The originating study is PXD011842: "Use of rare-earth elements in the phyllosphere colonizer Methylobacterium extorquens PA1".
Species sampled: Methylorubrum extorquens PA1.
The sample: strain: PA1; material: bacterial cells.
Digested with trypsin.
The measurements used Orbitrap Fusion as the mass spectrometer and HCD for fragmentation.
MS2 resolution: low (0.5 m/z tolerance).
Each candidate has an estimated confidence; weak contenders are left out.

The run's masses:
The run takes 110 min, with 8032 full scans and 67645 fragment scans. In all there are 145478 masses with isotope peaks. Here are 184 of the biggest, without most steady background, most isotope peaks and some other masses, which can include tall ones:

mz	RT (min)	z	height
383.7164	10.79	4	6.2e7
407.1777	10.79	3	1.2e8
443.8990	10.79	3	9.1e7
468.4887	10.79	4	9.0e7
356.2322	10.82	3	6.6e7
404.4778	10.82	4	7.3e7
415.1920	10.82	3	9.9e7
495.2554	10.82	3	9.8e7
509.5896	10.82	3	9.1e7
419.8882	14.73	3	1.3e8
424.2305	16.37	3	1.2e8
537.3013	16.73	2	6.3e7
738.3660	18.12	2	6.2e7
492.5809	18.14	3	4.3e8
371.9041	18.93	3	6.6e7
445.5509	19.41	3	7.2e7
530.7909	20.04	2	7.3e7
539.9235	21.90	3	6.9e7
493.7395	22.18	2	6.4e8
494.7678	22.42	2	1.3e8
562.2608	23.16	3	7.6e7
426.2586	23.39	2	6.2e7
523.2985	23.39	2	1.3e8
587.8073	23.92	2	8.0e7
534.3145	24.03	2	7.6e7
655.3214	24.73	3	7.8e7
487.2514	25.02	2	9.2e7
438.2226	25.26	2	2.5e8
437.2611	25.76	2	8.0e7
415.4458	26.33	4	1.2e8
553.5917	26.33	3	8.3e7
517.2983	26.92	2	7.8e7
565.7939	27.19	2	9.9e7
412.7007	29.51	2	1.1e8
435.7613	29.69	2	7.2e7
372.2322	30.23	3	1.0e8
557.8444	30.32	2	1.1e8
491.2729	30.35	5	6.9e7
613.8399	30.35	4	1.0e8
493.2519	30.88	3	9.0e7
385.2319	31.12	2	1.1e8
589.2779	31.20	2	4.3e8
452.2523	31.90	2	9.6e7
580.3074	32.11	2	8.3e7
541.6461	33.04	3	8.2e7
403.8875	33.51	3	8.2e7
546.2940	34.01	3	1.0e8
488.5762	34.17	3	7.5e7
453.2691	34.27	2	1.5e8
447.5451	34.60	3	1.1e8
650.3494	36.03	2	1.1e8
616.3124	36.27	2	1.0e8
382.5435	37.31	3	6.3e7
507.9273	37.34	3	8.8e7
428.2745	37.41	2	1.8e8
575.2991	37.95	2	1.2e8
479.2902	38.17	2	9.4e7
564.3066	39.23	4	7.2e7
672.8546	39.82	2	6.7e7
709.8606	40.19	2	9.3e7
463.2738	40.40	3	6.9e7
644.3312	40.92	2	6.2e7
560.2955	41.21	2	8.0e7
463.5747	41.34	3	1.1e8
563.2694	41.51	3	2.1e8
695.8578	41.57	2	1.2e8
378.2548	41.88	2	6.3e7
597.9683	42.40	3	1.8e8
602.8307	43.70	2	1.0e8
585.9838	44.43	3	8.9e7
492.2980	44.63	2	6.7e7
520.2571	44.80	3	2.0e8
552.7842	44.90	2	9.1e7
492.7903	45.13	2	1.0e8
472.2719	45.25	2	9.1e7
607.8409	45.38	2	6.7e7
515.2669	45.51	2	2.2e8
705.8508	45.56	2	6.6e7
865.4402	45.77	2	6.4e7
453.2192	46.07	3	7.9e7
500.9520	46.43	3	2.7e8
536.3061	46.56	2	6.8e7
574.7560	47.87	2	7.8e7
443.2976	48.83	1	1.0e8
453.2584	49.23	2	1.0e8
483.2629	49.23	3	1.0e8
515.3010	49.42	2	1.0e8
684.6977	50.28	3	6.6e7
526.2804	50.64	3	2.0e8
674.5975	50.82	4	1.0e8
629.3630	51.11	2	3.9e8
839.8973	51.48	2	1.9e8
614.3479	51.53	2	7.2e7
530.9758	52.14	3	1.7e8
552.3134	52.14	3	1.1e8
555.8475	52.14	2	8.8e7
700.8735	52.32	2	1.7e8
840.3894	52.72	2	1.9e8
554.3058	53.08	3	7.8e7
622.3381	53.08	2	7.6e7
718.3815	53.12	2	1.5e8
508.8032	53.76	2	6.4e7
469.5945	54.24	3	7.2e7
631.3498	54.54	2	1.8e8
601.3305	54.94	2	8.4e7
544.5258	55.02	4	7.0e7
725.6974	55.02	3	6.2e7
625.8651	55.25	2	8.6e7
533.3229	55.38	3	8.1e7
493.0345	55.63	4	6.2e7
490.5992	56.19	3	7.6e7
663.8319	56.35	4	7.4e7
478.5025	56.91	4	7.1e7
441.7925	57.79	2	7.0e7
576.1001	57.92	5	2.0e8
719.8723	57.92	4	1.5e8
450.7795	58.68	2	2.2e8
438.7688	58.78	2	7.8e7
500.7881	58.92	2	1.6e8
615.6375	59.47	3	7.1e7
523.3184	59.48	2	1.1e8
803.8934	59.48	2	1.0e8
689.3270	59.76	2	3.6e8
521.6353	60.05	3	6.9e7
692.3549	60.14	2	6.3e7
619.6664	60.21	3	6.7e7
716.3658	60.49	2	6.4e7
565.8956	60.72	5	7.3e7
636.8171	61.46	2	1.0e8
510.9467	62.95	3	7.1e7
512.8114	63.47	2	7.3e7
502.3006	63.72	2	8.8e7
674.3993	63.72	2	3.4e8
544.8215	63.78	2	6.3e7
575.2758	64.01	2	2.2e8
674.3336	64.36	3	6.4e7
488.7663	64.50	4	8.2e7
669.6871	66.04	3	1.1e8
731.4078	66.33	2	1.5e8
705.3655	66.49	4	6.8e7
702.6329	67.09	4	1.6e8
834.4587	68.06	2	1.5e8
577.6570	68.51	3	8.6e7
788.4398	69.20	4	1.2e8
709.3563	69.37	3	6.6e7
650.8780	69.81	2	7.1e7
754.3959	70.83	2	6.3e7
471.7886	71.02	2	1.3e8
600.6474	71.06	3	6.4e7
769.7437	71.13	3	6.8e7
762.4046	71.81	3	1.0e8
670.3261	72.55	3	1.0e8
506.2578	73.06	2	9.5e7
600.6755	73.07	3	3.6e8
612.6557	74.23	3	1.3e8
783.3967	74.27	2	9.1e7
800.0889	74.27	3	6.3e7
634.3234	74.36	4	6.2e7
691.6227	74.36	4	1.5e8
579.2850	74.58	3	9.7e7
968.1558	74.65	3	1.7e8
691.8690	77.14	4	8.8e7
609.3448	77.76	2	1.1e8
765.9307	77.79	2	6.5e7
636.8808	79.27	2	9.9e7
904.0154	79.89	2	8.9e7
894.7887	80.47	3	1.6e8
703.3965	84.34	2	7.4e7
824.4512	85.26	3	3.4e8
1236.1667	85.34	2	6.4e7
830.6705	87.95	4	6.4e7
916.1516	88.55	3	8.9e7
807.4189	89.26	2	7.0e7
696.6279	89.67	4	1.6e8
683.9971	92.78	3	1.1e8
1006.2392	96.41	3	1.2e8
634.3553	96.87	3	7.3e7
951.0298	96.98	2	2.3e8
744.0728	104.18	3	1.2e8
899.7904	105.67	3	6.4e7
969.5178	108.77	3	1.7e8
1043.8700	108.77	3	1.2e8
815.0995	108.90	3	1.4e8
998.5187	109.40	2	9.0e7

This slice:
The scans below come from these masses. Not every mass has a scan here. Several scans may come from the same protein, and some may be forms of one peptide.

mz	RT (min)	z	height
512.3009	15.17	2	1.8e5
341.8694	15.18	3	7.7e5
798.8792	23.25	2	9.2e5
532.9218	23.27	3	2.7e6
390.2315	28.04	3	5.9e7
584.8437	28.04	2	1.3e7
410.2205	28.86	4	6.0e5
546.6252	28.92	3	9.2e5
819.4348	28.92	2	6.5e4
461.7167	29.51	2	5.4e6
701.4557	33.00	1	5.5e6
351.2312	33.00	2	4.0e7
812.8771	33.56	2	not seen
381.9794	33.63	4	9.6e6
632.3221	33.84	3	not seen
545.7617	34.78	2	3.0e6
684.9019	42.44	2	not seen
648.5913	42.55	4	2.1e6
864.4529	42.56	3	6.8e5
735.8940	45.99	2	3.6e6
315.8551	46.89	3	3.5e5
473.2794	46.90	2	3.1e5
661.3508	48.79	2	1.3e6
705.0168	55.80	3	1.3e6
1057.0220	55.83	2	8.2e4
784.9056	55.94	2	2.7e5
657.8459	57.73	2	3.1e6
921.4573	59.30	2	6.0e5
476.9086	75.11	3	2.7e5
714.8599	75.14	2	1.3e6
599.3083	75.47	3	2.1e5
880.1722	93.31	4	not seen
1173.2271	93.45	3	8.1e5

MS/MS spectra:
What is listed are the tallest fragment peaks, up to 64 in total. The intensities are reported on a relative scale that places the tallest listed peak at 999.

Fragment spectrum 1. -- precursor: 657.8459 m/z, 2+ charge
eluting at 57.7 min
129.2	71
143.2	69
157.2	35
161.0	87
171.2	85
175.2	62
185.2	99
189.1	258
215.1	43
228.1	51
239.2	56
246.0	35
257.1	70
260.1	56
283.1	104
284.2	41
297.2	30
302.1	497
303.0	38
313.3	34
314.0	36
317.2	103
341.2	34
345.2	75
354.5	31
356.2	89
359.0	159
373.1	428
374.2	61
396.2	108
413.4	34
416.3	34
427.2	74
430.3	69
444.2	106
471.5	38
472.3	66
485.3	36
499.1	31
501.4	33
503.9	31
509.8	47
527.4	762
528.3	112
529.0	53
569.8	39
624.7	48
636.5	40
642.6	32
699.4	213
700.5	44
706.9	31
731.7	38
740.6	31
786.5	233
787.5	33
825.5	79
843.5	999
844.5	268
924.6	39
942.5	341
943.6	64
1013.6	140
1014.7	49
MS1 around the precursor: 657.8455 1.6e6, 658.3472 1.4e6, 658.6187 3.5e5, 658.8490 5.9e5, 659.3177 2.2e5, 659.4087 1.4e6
Assigned peaks:
y9: 843.5
y5: 527.4
b3: 302.1
b4: 373.1
y10: 942.5
y9 13C: 844.5
b2: 189.1
y8: 786.5
y7: 699.4
y11: 1013.6
y5 13C: 528.3
a5: 444.2
y3: 317.2
b4-NH3: 356.2
a2: 161.0
b2-H2O: 171.2
y9-H2O: 825.5
a4: 345.2
y4: 430.3
b5: 472.3
y10 13C: 943.6
y1: 175.2
b4 13C: 374.2
y2-H2O: 228.1
y11 13C: 1014.7
y7 13C: 700.5
y10-H2O: 924.6
y2: 246.0
y1-H2O: 157.2
a6: 501.4
y8 13C: 787.5
Likeliest peptide: GMIAVGSGDPLAAR - secure, 99%
Source protein: Heme biosynthesis protein HemY (KEC54_03980, A0AAX3WJA2, Methylorubrum extorquens)

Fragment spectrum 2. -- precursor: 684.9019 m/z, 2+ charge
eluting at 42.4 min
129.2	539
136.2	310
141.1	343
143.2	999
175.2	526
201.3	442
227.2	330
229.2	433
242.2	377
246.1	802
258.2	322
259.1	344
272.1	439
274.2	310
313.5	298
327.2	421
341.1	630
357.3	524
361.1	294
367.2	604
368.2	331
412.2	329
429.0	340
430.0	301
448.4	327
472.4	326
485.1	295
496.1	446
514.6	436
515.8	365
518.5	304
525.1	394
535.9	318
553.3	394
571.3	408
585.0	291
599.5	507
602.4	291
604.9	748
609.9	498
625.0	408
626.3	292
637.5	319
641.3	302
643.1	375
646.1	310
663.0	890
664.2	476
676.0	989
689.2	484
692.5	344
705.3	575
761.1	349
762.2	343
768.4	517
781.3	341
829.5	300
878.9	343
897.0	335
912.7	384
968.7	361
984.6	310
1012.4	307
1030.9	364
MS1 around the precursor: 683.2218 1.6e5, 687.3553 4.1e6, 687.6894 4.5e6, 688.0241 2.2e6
Assigned peaks:
precursor-H2O 2+: 676.0
y1: 175.2
b3: 357.3
b5: 599.5
b2: 201.3
y4: 472.4
b9: 984.6
y10 2+: 585.0
Likeliest peptide: TVRIEQIGSPIR - secure, 98%
Source protein: Large ribosomal subunit protein uL30 (rpmD, A9W4S2, Methylorubrum extorquens)

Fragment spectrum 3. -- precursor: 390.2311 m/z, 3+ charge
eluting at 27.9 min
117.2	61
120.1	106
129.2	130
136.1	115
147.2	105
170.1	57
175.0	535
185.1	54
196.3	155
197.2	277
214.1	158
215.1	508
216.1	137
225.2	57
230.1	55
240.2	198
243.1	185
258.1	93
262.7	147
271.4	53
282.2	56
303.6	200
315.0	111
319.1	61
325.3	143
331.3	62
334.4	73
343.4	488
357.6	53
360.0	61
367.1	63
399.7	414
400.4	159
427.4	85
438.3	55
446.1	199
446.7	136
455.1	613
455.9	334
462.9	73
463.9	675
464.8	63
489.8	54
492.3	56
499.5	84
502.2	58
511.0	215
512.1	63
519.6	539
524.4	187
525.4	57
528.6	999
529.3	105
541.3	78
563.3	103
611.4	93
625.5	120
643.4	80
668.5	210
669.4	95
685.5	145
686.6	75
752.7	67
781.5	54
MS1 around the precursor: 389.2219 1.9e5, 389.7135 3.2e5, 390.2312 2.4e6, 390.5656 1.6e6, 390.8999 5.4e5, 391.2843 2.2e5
Assigned peaks:
y9 2+: 528.6
y8 2+: 463.9
y1: 175.0
a2: 215.1
y6 2+: 343.4
y7 2+: 399.7
b2: 243.1
y6: 685.5
y5 2+ or b6 2+: 315.0
y3-NH3: 427.4
y6 13C: 686.6
y2: 331.3
b2-H2O: 225.2
y7-NH3: 781.5
Likeliest peptide: IEQIGSPIRR - secure, 99%
Source protein: Large ribosomal subunit protein uL30 (rpmD, A9W4S2, Methylorubrum extorquens)

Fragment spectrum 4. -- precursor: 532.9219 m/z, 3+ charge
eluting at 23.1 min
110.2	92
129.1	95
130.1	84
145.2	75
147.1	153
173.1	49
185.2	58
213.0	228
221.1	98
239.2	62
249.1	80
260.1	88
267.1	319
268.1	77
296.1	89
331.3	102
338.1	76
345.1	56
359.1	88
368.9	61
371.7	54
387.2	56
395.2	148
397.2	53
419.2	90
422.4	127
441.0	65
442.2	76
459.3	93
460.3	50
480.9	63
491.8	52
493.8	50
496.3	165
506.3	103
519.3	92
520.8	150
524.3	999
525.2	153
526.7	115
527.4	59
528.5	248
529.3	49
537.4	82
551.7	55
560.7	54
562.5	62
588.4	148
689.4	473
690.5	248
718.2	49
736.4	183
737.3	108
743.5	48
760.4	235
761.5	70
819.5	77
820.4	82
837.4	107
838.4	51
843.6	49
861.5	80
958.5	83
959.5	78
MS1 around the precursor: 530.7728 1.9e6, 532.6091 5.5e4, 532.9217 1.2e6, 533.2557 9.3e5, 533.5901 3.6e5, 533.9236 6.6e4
Assigned peaks:
b5: 524.3
y6: 689.4
b2: 267.1
y6 13C: 690.5
y7: 760.4
b7: 736.4
b10-H2O 2+: 496.3
y1: 147.1
b5 13C: 525.2
y5: 588.4
b4: 395.2
y8-H2O 2+: 422.4
b7 13C: 737.3
b8: 837.4
b5-H2O: 506.3
y3: 331.3
y1-H2O: 129.1
y4: 459.3
immonium H: 110.2
b8 2+: 419.2
y2: 260.1
y9-H2O: 958.5
y10 2+: 537.4
y8: 861.5
b2-H2O: 249.1
b3: 338.1
y7 13C: 761.5
a2: 239.2
b7 2+: 368.9
b11-H2O 2+: 560.7
y7-H2O 2+: 371.7
b8 13C: 838.4
y7-NH3: 743.5
Likeliest peptide: HEAGEPDTATEQALK - secure, 99%
Source protein: Heme biosynthesis protein HemY (KEC54_03980, A0AAX3WJA2, Methylorubrum extorquens)

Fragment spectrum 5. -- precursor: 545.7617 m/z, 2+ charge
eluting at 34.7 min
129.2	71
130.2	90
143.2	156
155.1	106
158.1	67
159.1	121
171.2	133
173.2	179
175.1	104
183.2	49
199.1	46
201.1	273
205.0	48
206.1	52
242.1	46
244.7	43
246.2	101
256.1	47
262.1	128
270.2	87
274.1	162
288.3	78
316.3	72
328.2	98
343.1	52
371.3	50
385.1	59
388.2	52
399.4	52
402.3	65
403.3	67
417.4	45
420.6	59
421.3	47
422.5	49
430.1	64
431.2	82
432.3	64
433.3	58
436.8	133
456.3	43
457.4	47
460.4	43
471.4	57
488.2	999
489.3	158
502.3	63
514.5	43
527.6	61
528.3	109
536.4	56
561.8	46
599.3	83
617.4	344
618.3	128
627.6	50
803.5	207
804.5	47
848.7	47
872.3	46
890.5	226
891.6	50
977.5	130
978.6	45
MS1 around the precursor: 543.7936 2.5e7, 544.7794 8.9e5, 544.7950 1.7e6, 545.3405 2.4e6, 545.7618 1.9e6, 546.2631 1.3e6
Assigned peaks:
y4: 488.2
y5: 617.4
b2: 201.1
y7: 890.5
y6: 803.5
a2: 173.2
y7-H2O 2+: 436.8
y8: 977.5
y5 13C: 618.3
y2: 262.1
immonium W: 159.1
y1: 175.1
b3-H2O: 270.2
y5-H2O: 599.3
b3: 288.3
y1-NH3: 158.1
y6 2+: 402.3
y7 13C: 891.6
b2-H2O: 183.2
y6 13C: 804.5
y8 13C: 978.6
y4 2+: 244.7
b4-H2O: 456.3
Likeliest peptide: LSSWEPESR - secure, 99%
Source protein: Heme biosynthesis protein HemY (KEC54_03980, A0AAX3WJA2, Methylorubrum extorquens)

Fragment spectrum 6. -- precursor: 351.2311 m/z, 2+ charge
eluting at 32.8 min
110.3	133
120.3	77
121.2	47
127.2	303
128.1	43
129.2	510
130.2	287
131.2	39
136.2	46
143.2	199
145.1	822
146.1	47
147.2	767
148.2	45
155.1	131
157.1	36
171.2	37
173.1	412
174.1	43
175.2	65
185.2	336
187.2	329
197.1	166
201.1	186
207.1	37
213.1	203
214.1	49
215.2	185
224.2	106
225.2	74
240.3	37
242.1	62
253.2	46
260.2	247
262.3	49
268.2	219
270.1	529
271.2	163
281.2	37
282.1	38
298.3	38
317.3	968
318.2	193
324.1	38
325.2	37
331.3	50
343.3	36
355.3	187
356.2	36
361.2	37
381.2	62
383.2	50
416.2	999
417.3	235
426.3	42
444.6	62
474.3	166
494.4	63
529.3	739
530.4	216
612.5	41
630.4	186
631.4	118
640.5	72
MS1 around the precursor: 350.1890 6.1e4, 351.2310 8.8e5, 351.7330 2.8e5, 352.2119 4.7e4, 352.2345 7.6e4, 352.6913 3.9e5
Assigned peaks:
y4: 416.2
y3: 317.3
a2: 145.1
y1: 147.2
y5: 529.3
y1-H2O: 129.2
b2: 173.1
y2: 260.2
y4 13C: 417.3
b3-H2O: 268.2
y5 13C: 530.4
y6: 630.4
b2-H2O: 155.1
y2-H2O: 242.1
y6-H2O: 612.5
Likeliest peptide: ATLVGLK - secure, 99%
Source protein: Large ribosomal subunit protein uL30 (rpmD, A9W4S2, Methylorubrum extorquens)

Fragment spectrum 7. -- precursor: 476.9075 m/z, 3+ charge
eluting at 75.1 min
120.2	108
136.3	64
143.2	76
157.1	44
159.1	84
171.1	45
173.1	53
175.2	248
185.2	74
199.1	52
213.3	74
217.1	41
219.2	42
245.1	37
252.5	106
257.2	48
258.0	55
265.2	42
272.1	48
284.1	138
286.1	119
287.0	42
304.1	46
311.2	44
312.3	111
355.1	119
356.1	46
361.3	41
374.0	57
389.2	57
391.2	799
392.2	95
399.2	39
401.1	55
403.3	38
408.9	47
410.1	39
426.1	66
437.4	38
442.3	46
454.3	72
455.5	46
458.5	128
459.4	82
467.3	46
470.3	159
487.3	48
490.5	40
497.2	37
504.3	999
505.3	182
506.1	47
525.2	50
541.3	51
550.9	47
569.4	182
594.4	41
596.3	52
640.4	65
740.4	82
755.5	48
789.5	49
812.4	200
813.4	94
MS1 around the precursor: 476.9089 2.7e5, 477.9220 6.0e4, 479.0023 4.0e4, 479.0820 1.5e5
Assigned peaks:
y4: 504.3
y3: 391.2
y1: 175.2
b8: 812.4
y4 13C: 505.3
b5: 569.4
b4: 470.3
b3: 284.1
y2-H2O: 286.1
y3 13C: 392.2
b8 13C: 813.4
immonium W: 159.1
b2: 213.3
a2: 185.2
b6: 640.4
y7: 789.5
b7: 755.5
y2: 304.1
Likeliest peptide: DPAWVADGIISER - secure, 99%
Source protein: Heme biosynthesis protein HemY (KEC54_03980, A0AAX3WJA2, Methylorubrum extorquens)

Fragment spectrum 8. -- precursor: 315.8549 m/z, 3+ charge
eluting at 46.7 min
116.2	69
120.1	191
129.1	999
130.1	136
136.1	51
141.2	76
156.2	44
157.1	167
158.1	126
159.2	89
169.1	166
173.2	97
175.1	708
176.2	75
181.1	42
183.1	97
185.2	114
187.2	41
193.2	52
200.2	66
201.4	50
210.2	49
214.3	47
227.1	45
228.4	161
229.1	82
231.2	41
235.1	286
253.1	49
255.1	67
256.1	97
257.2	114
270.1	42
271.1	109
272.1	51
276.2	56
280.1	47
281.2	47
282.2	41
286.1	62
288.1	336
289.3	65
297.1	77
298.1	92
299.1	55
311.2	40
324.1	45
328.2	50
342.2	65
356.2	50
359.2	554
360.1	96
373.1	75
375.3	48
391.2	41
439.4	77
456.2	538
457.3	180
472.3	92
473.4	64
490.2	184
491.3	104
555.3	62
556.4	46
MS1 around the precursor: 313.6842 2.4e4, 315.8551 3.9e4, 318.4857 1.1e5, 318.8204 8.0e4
Assigned peaks:
y1: 175.1
y3: 359.2
y4: 456.2
y2: 288.1
a2: 235.1
immonium F: 120.1
b4: 490.2
y4 13C: 457.3
y1-H2O: 157.1
y2-NH3: 271.1
y3 13C: 360.1
b4-H2O: 472.3
y5: 555.3
b3: 391.2
Likeliest peptide: DFKVPAIR - secure, 99%
Source protein: Metal-binding protein (BK022_07580, A0A1S1P2D2, Methylorubrum extorquens)

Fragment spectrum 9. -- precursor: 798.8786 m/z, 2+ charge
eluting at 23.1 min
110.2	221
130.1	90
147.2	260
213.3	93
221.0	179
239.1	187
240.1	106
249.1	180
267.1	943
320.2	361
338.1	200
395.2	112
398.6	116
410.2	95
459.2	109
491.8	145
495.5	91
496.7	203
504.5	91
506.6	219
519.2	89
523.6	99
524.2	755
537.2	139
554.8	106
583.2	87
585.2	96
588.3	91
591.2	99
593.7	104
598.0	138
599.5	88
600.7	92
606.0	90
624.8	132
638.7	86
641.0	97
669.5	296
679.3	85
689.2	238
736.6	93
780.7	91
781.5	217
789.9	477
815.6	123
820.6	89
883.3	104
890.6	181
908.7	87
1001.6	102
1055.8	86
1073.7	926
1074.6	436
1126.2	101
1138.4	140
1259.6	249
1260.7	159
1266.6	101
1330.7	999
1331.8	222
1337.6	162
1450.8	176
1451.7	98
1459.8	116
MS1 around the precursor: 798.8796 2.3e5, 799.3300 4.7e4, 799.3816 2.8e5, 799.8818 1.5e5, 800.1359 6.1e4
The same neutral mass as scan 4, in a different charge state and at about the same time. The peaks in common include that scan's b2, b3, b4, b5, y1, y4, y5 and y6.
Assigned peaks:
y13: 1330.7
b2: 267.1
y10: 1073.7
b5: 524.2
precursor-H2O 2+: 789.9
y10 13C: 1074.6
b3-H2O: 320.2
b13 2+: 669.5
y1: 147.2
y12: 1259.6
y6: 689.2
y13 13C: 1331.8
b3: 338.1
a2: 239.1
b2-H2O: 249.1
b14: 1450.8
b13: 1337.6
y12 13C: 1260.7
b11: 1138.4
y14: 1459.8
b4: 395.2
y4: 459.2
b12: 1266.6
b14 13C: 1451.7
y5: 588.3
y1-NH3: 130.1
Likeliest peptide: HEAGEPDTATEQALK - secure, 99%
Source protein: Heme biosynthesis protein HemY (KEC54_03980, A0AAX3WJA2, Methylorubrum extorquens)

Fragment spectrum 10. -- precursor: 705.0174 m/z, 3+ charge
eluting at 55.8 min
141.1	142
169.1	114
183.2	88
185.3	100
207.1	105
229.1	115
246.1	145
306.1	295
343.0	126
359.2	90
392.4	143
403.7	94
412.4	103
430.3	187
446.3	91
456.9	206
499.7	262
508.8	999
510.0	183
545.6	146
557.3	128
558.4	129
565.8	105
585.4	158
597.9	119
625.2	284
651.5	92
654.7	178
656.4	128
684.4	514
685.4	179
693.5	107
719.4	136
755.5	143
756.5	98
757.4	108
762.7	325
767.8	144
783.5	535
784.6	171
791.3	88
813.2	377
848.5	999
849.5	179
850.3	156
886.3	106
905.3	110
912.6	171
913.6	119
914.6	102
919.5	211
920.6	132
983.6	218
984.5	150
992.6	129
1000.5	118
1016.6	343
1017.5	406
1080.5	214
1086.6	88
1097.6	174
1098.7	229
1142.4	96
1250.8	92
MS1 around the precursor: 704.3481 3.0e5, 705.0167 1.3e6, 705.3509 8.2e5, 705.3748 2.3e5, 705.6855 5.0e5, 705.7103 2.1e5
Assigned peaks:
y9 2+: 508.8
y7: 848.5
b7: 783.5
b6: 684.4
y9: 1016.6
b9: 983.6
y8: 919.5
b8 2+: 456.9
y4: 430.3
y7 13C: 849.5
b6 13C: 685.4
b10: 1097.6
b8 or y17-H2O 2+: 912.6
b7 13C: 784.6
b5: 585.4
b9 13C: 984.5
b7 2+: 392.4
y6: 719.4
y8 13C: 920.6
a6: 656.4
b6 2+: 343.0
b11 2+: 597.9
y16 2+: 886.3
y10 2+: 565.8
Likeliest peptide: DRAEIVVEANPAEC[+57.0215]EALAR - secure, 99%
Source protein: Metal-binding protein (BK022_07580, A0A1S1P2D2, Methylorubrum extorquens)

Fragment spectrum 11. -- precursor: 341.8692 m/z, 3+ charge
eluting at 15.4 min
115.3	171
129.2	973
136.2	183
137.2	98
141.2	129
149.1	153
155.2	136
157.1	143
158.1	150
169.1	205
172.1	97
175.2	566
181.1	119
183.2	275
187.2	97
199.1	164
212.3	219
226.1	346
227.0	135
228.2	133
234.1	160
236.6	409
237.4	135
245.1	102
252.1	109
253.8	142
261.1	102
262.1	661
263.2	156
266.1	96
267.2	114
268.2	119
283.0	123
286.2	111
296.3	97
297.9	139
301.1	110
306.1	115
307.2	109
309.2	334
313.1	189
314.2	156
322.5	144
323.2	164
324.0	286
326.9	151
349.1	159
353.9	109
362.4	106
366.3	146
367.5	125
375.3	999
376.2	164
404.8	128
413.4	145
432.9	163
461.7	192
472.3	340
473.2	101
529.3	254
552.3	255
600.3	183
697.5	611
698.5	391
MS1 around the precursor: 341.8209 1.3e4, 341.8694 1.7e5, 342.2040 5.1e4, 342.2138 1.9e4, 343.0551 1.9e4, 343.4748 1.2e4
Assigned peaks:
y3: 375.3
y2: 262.1
y7: 697.5
y1: 175.2
y4 2+: 236.6
y4: 472.3
b3-H2O: 309.2
b6: 552.3
y5: 529.3
y9 2+: 461.7
y6: 600.3
b2: 199.1
y3 13C: 376.2
y1-NH3: 158.1
y8 2+: 413.4
y1-H2O: 157.1
b2-H2O: 181.1
y2-NH3: 245.1
y4 13C: 473.2
Likeliest peptide: TPKPAGPLSR - secure, 99%
Source protein: Metal-binding protein (BK022_07580, A0A1S1P2D2, Methylorubrum extorquens)

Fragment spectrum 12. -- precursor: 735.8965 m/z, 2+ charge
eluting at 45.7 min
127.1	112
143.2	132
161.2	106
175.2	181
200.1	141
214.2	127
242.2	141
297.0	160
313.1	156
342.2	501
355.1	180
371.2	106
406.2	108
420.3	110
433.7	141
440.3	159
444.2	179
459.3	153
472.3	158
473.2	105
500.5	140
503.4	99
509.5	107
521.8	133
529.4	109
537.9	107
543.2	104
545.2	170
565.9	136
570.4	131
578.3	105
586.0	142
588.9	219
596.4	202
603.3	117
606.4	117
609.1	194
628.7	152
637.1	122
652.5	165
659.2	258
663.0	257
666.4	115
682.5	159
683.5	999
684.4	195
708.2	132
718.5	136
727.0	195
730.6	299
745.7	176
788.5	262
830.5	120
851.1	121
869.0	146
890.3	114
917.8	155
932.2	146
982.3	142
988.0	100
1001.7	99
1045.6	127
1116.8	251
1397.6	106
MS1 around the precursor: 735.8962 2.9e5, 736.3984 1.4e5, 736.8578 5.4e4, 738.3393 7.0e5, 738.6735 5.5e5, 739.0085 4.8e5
Relative to scan 1, this peptide measures about 156.10 Da heavier. The peaks in common include that scan's b5 and y1. Shifted by that mass: scan 1's b4 to 529.4 (b6 here), y5 to 683.5 (y6 here).
Assigned peaks:
y6: 683.5
b9: 788.5
precursor-H2O 2+: 727.0
y6 13C: 684.4
y1: 175.2
b4-H2O: 355.1
a5: 444.2
b5: 472.3
y10 2+: 500.5
b6: 529.4
a2: 161.2
Likeliest peptide: GMIAVGSGDPLAARR - probable, 90%
Source protein: Heme biosynthesis protein HemY (KEC54_03980, A0AAX3WJA2, Methylorubrum extorquens)

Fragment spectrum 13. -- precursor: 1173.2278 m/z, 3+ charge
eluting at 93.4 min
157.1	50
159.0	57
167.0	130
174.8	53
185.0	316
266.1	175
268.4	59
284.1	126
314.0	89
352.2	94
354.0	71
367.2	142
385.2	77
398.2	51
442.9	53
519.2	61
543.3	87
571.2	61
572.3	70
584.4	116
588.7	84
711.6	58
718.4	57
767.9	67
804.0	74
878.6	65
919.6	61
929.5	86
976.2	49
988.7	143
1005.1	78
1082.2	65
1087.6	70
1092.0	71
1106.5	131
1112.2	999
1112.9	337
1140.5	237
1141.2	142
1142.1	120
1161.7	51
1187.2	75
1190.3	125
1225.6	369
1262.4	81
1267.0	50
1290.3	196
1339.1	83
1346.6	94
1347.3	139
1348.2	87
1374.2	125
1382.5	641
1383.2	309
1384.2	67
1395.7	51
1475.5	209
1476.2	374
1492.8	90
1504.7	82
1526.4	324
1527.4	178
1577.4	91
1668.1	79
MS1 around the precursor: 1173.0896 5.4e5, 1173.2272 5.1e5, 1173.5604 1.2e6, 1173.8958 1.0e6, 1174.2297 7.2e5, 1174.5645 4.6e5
Assigned peaks:
y30 3+: 1112.2
y25 2+: 1382.5
b2: 185.0
b11: 1140.5
y26 2+: 1475.5
b2-H2O: 167.0
y24 2+: 1346.6
b19-H2O 2+: 1005.1
y14 2+: 804.0
y16 2+: 919.6
immonium W: 159.0
Likeliest peptide: LAPSVTWANEAVLEAQC[+57.0215]ADGEWSAATETVERR - probable, 90%
Source protein: Heme biosynthesis protein HemY (KEC54_03980, A0AAX3WJA2, Methylorubrum extorquens)

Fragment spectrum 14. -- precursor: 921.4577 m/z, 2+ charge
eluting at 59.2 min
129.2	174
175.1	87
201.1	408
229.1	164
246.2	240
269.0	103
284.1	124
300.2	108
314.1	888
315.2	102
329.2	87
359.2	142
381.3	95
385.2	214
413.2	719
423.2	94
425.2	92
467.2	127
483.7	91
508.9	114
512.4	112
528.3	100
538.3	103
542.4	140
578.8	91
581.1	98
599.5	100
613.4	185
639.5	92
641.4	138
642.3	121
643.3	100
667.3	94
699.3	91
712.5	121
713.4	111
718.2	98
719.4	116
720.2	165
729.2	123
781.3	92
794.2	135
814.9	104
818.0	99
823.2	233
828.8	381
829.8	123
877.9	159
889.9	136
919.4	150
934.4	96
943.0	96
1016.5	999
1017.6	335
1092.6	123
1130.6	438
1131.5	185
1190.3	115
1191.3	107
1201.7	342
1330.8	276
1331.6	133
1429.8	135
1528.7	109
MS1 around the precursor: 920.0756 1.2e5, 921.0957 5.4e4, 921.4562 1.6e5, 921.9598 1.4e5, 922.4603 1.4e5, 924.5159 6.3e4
Compared with scan 10, this peptide measures about 271.13 Da lighter. The peaks in common include scan 10's y6, y8, y9 and y9 2+. Shifted by that mass: that scan's b5 to 314.1 (b3 here), b6 to 413.2 (b4 here), b7 to 512.4 (b5 here), b9 to 712.5 (b7 here).
Assigned peaks:
y9: 1016.5
b3: 314.1
b4: 413.2
y10: 1130.6
b2: 201.1
y11: 1201.7
y9 13C: 1017.6
y12: 1330.8
y2: 246.2
a4: 385.2
a6: 613.4
y10 13C: 1131.5
y2-NH3: 229.1
y8: 919.4
y3: 359.2
y5-NH3: 542.4
b6: 641.4
y13: 1429.8
y12 13C: 1331.6
b7: 712.5
y6: 719.4
y9 2+: 508.9
b5: 512.4
y14: 1528.7
y1: 175.1
Likeliest peptide: AEIVVEANPAEC[+57.0215]EALAR - secure, 99%
Source protein: Metal-binding protein (BK022_07580, A0A1S1P2D2, Methylorubrum extorquens)

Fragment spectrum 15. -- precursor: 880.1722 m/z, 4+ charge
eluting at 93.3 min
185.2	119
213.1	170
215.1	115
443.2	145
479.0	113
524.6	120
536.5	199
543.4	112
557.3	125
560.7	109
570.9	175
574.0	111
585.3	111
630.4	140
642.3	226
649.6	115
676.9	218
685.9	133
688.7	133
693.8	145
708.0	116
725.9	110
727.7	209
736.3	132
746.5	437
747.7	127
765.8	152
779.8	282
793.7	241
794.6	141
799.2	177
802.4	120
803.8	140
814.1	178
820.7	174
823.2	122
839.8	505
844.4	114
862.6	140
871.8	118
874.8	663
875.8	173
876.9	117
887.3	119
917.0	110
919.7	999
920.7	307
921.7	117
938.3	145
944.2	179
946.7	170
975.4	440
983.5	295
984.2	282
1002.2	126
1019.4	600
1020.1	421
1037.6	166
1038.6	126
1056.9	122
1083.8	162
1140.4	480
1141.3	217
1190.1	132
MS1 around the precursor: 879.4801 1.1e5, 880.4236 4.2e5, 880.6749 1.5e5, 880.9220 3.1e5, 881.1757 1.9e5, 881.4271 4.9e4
Assigned peaks:
y16 2+: 919.7
y18 2+: 1019.4
y15 2+: 839.8
b11 or y20 2+: 1140.4
y13 2+: 746.5
y17 2+: 983.5
y21 3+: 793.7
y5-H2O: 642.3
y19 2+: 1083.8
y3-NH3: 443.2
b2: 185.2
Likeliest peptide: LAPSVTWANEAVLEAQC[+57.0215]ADGEWSAATETVERR - probable, 90%
Source protein: Heme biosynthesis protein HemY (KEC54_03980, A0AAX3WJA2, Methylorubrum extorquens)

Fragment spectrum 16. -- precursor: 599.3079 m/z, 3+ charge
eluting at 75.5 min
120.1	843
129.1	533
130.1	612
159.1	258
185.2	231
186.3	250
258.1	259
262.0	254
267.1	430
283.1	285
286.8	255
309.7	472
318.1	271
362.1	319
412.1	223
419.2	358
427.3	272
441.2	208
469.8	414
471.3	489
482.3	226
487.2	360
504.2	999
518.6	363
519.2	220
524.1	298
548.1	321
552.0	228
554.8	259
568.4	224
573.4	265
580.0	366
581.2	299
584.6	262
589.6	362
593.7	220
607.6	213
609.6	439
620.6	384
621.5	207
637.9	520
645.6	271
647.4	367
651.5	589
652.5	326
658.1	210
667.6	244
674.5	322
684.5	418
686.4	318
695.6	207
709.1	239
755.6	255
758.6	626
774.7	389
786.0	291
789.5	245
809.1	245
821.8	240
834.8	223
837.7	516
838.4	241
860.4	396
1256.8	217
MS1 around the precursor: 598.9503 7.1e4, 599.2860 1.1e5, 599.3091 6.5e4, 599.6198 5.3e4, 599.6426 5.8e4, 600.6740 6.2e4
Assigned peaks:
y4 or b9 2+: 504.2
b6: 651.5
y8: 860.4
b7 2+: 419.2
b6 13C: 652.5
y6: 674.5
y10 2+: 573.4
immonium W: 159.1
y7: 789.5
precursor-H2O 3+: 593.7
Likeliest peptide: [+43.0058]-APRDPAWVADGIISER - outside chance, 30%
Source protein: Heme biosynthesis protein HemY (KEC54_03980, A0AAX3WJA2, Methylorubrum extorquens), if the peptide is right

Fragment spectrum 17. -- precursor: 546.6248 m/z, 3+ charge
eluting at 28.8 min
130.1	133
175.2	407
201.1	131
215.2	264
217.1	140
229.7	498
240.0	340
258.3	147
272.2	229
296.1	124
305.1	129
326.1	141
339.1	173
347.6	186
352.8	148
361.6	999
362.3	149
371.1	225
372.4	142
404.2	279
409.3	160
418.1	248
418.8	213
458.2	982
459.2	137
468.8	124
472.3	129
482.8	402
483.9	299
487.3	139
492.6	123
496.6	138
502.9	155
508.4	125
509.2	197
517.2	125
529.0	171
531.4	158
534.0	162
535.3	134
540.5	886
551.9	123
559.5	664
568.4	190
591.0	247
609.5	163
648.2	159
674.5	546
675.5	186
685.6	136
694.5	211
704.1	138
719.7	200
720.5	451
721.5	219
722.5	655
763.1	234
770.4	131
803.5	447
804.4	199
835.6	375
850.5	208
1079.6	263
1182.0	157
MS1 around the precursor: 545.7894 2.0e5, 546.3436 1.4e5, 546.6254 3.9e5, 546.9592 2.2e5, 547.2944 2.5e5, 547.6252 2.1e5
Assigned peaks:
y4: 458.2
b9 2+: 540.5
y5: 559.5
b6: 722.5
y6: 674.5
y4 2+: 229.7
y7: 803.5
y1: 175.2
b8 2+: 482.8
b7: 835.6
b9: 1079.6
b10 2+: 591.0
y13 2+: 763.1
y12 2+ or a6: 694.5
y7 13C: 804.4
y6 13C: 675.5
b7-H2O 2+: 409.3
b9-H2O 2+: 531.4
y4 13C: 459.2
y12-H2O 2+: 685.6
Likeliest peptide: LHRVSELEDTPSVR - secure, 99%
Source protein: Large ribosomal subunit protein uL30 (rpmD, A9W4S2, Methylorubrum extorquens)

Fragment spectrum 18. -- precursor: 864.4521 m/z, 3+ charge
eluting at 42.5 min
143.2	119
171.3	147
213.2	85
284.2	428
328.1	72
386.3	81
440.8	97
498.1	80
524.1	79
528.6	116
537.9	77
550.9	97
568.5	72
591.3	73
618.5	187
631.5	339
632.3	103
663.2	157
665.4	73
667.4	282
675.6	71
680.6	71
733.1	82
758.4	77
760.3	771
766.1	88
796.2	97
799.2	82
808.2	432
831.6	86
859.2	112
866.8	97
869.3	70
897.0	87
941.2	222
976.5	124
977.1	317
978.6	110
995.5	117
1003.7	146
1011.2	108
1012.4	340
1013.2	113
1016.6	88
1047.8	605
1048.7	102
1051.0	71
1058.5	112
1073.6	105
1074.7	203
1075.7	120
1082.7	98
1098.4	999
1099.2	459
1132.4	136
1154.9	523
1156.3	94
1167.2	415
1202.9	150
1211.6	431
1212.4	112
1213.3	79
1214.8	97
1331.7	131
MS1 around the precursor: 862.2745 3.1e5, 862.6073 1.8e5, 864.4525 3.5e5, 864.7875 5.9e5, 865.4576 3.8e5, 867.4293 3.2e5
Assigned peaks:
y21 2+: 1098.4
y7: 760.3
y20 2+: 1047.8
y22 2+: 1154.9
y23 3+ or b16 2+: 808.2
y23 2+: 1211.6
b3: 284.2
y19 2+: 1012.4
b12 2+: 631.5
y17 2+: 941.2
b2: 171.3
y9 or y18 2+: 976.5
a2: 143.2
b10: 995.5
b10-NH3: 978.6
y10: 1073.6
y15 2+: 799.2
Likeliest peptide: AVLLTAAAQRHEAGEPDTATEQALK - secure, 99%
Source protein: Heme biosynthesis protein HemY (KEC54_03980, A0AAX3WJA2, Methylorubrum extorquens)

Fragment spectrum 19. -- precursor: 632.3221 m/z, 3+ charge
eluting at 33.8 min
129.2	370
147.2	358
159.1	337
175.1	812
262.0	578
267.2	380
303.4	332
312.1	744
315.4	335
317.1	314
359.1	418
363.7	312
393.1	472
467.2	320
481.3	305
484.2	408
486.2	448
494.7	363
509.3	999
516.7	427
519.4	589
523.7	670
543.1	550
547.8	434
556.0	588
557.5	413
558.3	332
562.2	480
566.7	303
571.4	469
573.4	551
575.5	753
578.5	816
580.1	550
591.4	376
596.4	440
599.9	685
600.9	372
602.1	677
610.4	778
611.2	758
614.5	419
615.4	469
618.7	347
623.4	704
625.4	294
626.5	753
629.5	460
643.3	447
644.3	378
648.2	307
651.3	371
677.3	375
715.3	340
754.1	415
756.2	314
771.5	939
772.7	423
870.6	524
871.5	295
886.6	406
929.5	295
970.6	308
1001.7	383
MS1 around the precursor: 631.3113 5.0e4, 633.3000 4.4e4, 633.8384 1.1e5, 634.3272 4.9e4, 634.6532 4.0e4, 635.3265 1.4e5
Compared with scan 4, this peptide measures about 298.20 Da heavier. The peaks in common include scan 4's b2 and y1. Shifted by that mass: scan 4's y2 to 558.3 (y5 here), y3 to 629.5 (y6 here), y5 to 886.6 (y8 here).
Assigned peaks:
precursor-H2O 3+: 626.5
y6: 629.5
y8: 886.6
b2: 267.2
y9 2+: 494.7
y1: 147.2
y5: 558.3
y3: 317.1
Likeliest peptide: HEAGEPDTATEQALKAVK - probable, 90%
Source protein: Heme biosynthesis protein HemY (KEC54_03980, A0AAX3WJA2, Methylorubrum extorquens)

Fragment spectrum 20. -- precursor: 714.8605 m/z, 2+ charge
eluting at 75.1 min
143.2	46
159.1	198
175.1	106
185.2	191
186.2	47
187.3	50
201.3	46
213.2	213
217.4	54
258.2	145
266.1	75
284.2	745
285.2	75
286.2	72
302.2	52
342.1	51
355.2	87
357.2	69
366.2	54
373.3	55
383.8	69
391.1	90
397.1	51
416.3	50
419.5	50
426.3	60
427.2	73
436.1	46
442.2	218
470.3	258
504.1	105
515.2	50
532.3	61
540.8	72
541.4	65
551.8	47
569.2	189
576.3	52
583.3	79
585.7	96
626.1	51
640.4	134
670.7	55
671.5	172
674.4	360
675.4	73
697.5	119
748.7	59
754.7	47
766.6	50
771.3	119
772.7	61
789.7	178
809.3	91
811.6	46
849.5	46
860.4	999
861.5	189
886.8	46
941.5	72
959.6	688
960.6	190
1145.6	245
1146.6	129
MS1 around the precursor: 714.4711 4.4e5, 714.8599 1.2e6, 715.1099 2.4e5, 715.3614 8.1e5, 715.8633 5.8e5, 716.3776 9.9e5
The same neutral mass as scan 7, in a different charge state and at about the same time. Recurring here: scan 7's b3, b4, b5, b6, y1, y3, y4 and y7.
Assigned peaks:
y8: 860.4
b3: 284.2
y9: 959.6
y6: 674.4
b4: 470.3
y10: 1145.6
a4: 442.2
b2: 213.2
immonium W: 159.1
a2: 185.2
y9 13C: 960.6
y8 13C: 861.5
b5: 569.2
y7: 789.7
b6: 640.4
y10 13C: 1146.6
y7-H2O: 771.3
y1: 175.1
y4: 504.1
y3: 391.1
b3-H2O: 266.1
y6 13C: 675.4
y9-H2O: 941.5
a5: 541.4
y3-H2O: 373.3
Likeliest peptide: DPAWVADGIISER - secure, 99%
Source protein: Heme biosynthesis protein HemY (KEC54_03980, A0AAX3WJA2, Methylorubrum extorquens)

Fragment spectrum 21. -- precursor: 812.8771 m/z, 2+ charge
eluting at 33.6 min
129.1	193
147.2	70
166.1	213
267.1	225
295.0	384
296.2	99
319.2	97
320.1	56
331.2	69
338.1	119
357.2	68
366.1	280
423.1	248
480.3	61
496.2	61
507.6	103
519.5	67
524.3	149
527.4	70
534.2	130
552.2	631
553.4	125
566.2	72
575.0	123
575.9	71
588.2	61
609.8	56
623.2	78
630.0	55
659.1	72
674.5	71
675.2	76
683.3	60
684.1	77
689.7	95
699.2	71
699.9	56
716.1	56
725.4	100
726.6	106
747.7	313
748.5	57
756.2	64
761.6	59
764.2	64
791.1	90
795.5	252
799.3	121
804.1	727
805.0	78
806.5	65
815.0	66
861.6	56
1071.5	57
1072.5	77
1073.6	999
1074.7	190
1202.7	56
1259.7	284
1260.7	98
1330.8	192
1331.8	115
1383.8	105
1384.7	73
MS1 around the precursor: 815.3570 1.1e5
Against scan 4, the neutral mass is about 28.00 Da heavier. Recurring here: that scan's y1, y3, y5 and y8. Moved by the same mass: that scan's b2 to 295.0, b3 to 366.1, b4 to 423.1, b5 to 552.2, b7 to 764.2.
Assigned peaks:
y10: 1073.6
precursor-H2O 2+: 804.1
b5: 552.2
b2: 295.0
y12: 1259.7
b3: 366.1
b4: 423.1
a2: 267.1
b1: 166.1
y1-H2O: 129.1
y13: 1330.8
y10 13C: 1074.7
a5: 524.3
b5-H2O: 534.2
b5 13C: 553.4
a3: 338.1
y13 13C: 1331.8
y12 13C: 1260.7
y1: 147.2
y3: 331.2
b7: 764.2
y5: 588.2
y11: 1202.7
y8: 861.6
Likeliest peptide: [+27.9949]-HEAGEPDTATEQALK - probable, 90%
Source protein: Heme biosynthesis protein HemY (KEC54_03980, A0AAX3WJA2, Methylorubrum extorquens)

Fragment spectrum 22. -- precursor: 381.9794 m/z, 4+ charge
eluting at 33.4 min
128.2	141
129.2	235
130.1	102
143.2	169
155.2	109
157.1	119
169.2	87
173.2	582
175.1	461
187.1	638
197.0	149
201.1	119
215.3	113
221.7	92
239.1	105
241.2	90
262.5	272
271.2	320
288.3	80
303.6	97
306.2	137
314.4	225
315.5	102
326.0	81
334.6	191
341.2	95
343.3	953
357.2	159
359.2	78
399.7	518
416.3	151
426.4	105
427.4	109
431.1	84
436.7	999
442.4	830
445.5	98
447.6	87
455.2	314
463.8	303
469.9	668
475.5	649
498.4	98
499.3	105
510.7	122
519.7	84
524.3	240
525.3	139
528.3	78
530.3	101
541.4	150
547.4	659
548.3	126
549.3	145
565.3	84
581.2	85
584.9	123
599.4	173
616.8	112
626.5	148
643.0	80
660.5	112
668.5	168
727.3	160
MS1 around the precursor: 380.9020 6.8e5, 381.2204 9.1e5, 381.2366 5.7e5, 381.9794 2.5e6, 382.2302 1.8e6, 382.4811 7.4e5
Compared with scan 2, this peptide measures about 156.10 Da heavier. Recurring here: scan 2's b2, b3, b5 and y1.
Assigned peaks:
y6 2+: 343.3
y11 3+: 442.4
y12 3+: 475.5
a2: 173.2
y7 2+: 399.7
y1: 175.1
y4 2+: 271.2
y8 2+: 463.8
y4-NH3: 524.3
b5: 599.4
b6: 727.3
b3: 357.2
y4: 541.4
y10 2+: 584.9
y1-H2O: 157.1
b2: 201.1
y9 2+: 528.3
Likeliest peptide: TVRIEQIGSPIRR - secure, 99%
Source protein: Large ribosomal subunit protein uL30 (rpmD, A9W4S2, Methylorubrum extorquens)

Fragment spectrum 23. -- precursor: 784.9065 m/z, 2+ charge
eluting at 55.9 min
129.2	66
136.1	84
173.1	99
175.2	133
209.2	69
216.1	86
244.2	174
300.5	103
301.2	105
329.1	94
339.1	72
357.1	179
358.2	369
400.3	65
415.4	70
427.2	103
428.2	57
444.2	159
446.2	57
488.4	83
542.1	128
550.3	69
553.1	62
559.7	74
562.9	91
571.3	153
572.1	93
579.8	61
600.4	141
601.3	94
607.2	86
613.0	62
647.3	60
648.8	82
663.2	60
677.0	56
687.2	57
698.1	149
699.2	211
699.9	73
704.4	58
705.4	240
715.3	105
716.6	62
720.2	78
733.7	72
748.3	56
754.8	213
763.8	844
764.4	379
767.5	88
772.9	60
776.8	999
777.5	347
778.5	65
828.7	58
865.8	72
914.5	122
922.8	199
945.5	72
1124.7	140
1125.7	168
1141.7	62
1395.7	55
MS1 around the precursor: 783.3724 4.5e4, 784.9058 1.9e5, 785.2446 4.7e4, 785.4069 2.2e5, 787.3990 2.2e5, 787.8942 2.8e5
Assigned peaks:
precursor-NH3 2+: 776.8
y13 2+: 699.2
b3: 357.1
b2: 244.2
b10: 1125.7
y4: 444.2
y10 2+: 571.3
b13 2+: 698.1
y5: 600.4
y1: 175.2
y8-NH3: 914.5
y6: 715.3
y4-NH3: 427.2
b1: 173.1
a3 or y3-H2O: 329.1
a2: 216.1
y11 2+: 607.2
b3-H2O: 339.1
a4: 400.3
y10: 1141.7
Likeliest peptide: [+43.0058]-EALAPLTDDRPTAR - probable, 90%
Source protein: Heme biosynthesis protein HemY (KEC54_03980, A0AAX3WJA2, Methylorubrum extorquens)

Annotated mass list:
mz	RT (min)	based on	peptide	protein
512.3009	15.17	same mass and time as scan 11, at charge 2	TPKPAGPLSR	Metal-binding protein (A0A1S1P2D2)
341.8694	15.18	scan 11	TPKPAGPLSR	Metal-binding protein (A0A1S1P2D2)
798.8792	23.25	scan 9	HEAGEPDTATEQALK	Heme biosynthesis protein HemY (A0AAX3WJA2)
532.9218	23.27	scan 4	HEAGEPDTATEQALK	Heme biosynthesis protein HemY (A0AAX3WJA2)
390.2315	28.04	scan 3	IEQIGSPIRR	rpmD
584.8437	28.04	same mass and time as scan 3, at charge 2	IEQIGSPIRR	rpmD
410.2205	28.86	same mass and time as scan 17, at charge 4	LHRVSELEDTPSVR	rpmD
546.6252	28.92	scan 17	LHRVSELEDTPSVR	rpmD
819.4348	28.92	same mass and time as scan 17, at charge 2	LHRVSELEDTPSVR	rpmD
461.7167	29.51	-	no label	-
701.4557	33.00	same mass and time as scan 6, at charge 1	ATLVGLK	rpmD
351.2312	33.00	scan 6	ATLVGLK	rpmD
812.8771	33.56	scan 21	[+27.9949]-HEAGEPDTATEQALK	Heme biosynthesis protein HemY (A0AAX3WJA2)
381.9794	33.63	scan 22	TVRIEQIGSPIRR	rpmD
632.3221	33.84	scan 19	HEAGEPDTATEQALKAVK	Heme biosynthesis protein HemY (A0AAX3WJA2)
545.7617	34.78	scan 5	LSSWEPESR	Heme biosynthesis protein HemY (A0AAX3WJA2)
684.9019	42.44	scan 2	TVRIEQIGSPIR	rpmD
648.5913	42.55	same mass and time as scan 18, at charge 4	AVLLTAAAQRHEAGEPDTATEQALK	Heme biosynthesis protein HemY (A0AAX3WJA2)
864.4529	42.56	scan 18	AVLLTAAAQRHEAGEPDTATEQALK	Heme biosynthesis protein HemY (A0AAX3WJA2)
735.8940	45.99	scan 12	GMIAVGSGDPLAARR	Heme biosynthesis protein HemY (A0AAX3WJA2)
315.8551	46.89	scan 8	DFKVPAIR	Metal-binding protein (A0A1S1P2D2)
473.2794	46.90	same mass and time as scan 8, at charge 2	DFKVPAIR	Metal-binding protein (A0A1S1P2D2)
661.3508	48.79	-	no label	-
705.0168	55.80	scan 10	DRAEIVVEANPAEC[+57.0215]EALAR	Metal-binding protein (A0A1S1P2D2)
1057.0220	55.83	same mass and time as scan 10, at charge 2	DRAEIVVEANPAEC[+57.0215]EALAR	Metal-binding protein (A0A1S1P2D2)
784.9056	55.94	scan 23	[+43.0058]-EALAPLTDDRPTAR	Heme biosynthesis protein HemY (A0AAX3WJA2)
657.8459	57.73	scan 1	GMIAVGSGDPLAAR	Heme biosynthesis protein HemY (A0AAX3WJA2)
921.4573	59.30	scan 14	AEIVVEANPAEC[+57.0215]EALAR	Metal-binding protein (A0A1S1P2D2)
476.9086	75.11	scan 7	DPAWVADGIISER	Heme biosynthesis protein HemY (A0AAX3WJA2)
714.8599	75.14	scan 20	DPAWVADGIISER	Heme biosynthesis protein HemY (A0AAX3WJA2)
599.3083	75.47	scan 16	[+43.0058]-APRDPAWVADGIISER (only a guess)	Heme biosynthesis protein HemY (A0AAX3WJA2), if the peptide is right
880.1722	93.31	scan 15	LAPSVTWANEAVLEAQC[+57.0215]ADGEWSAATETVERR	Heme biosynthesis protein HemY (A0AAX3WJA2)
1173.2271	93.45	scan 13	LAPSVTWANEAVLEAQC[+57.0215]ADGEWSAATETVERR	Heme biosynthesis protein HemY (A0AAX3WJA2)

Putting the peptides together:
- Scans 1, 4, 5, 7, 9, 12, 13, 15, 18, 19, 20, 21 and 23: 9 peptides of Heme biosynthesis protein HemY (KEC54_03980, A0AAX3WJA2, Methylorubrum extorquens). These scans cover residues 91-105, 181-212, 228-255, 322-330, 348-361 and 394-406 of its 511 residues. Scan 16 may belong here too.
- Scans 2, 3, 6, 17 and 22: 5 peptides of Large ribosomal subunit protein uL30 (rpmD, A9W4S2, Methylorubrum extorquens). These scans cover residues 5-17, 23-29 and 33-46 of its 64 residues.
- Scans 8, 10, 11 and 14: 4 peptides of Metal-binding protein (BK022_07580, A0A1S1P2D2, Methylorubrum extorquens). These scans cover residues 2-11 and 21-47 of its 172 residues.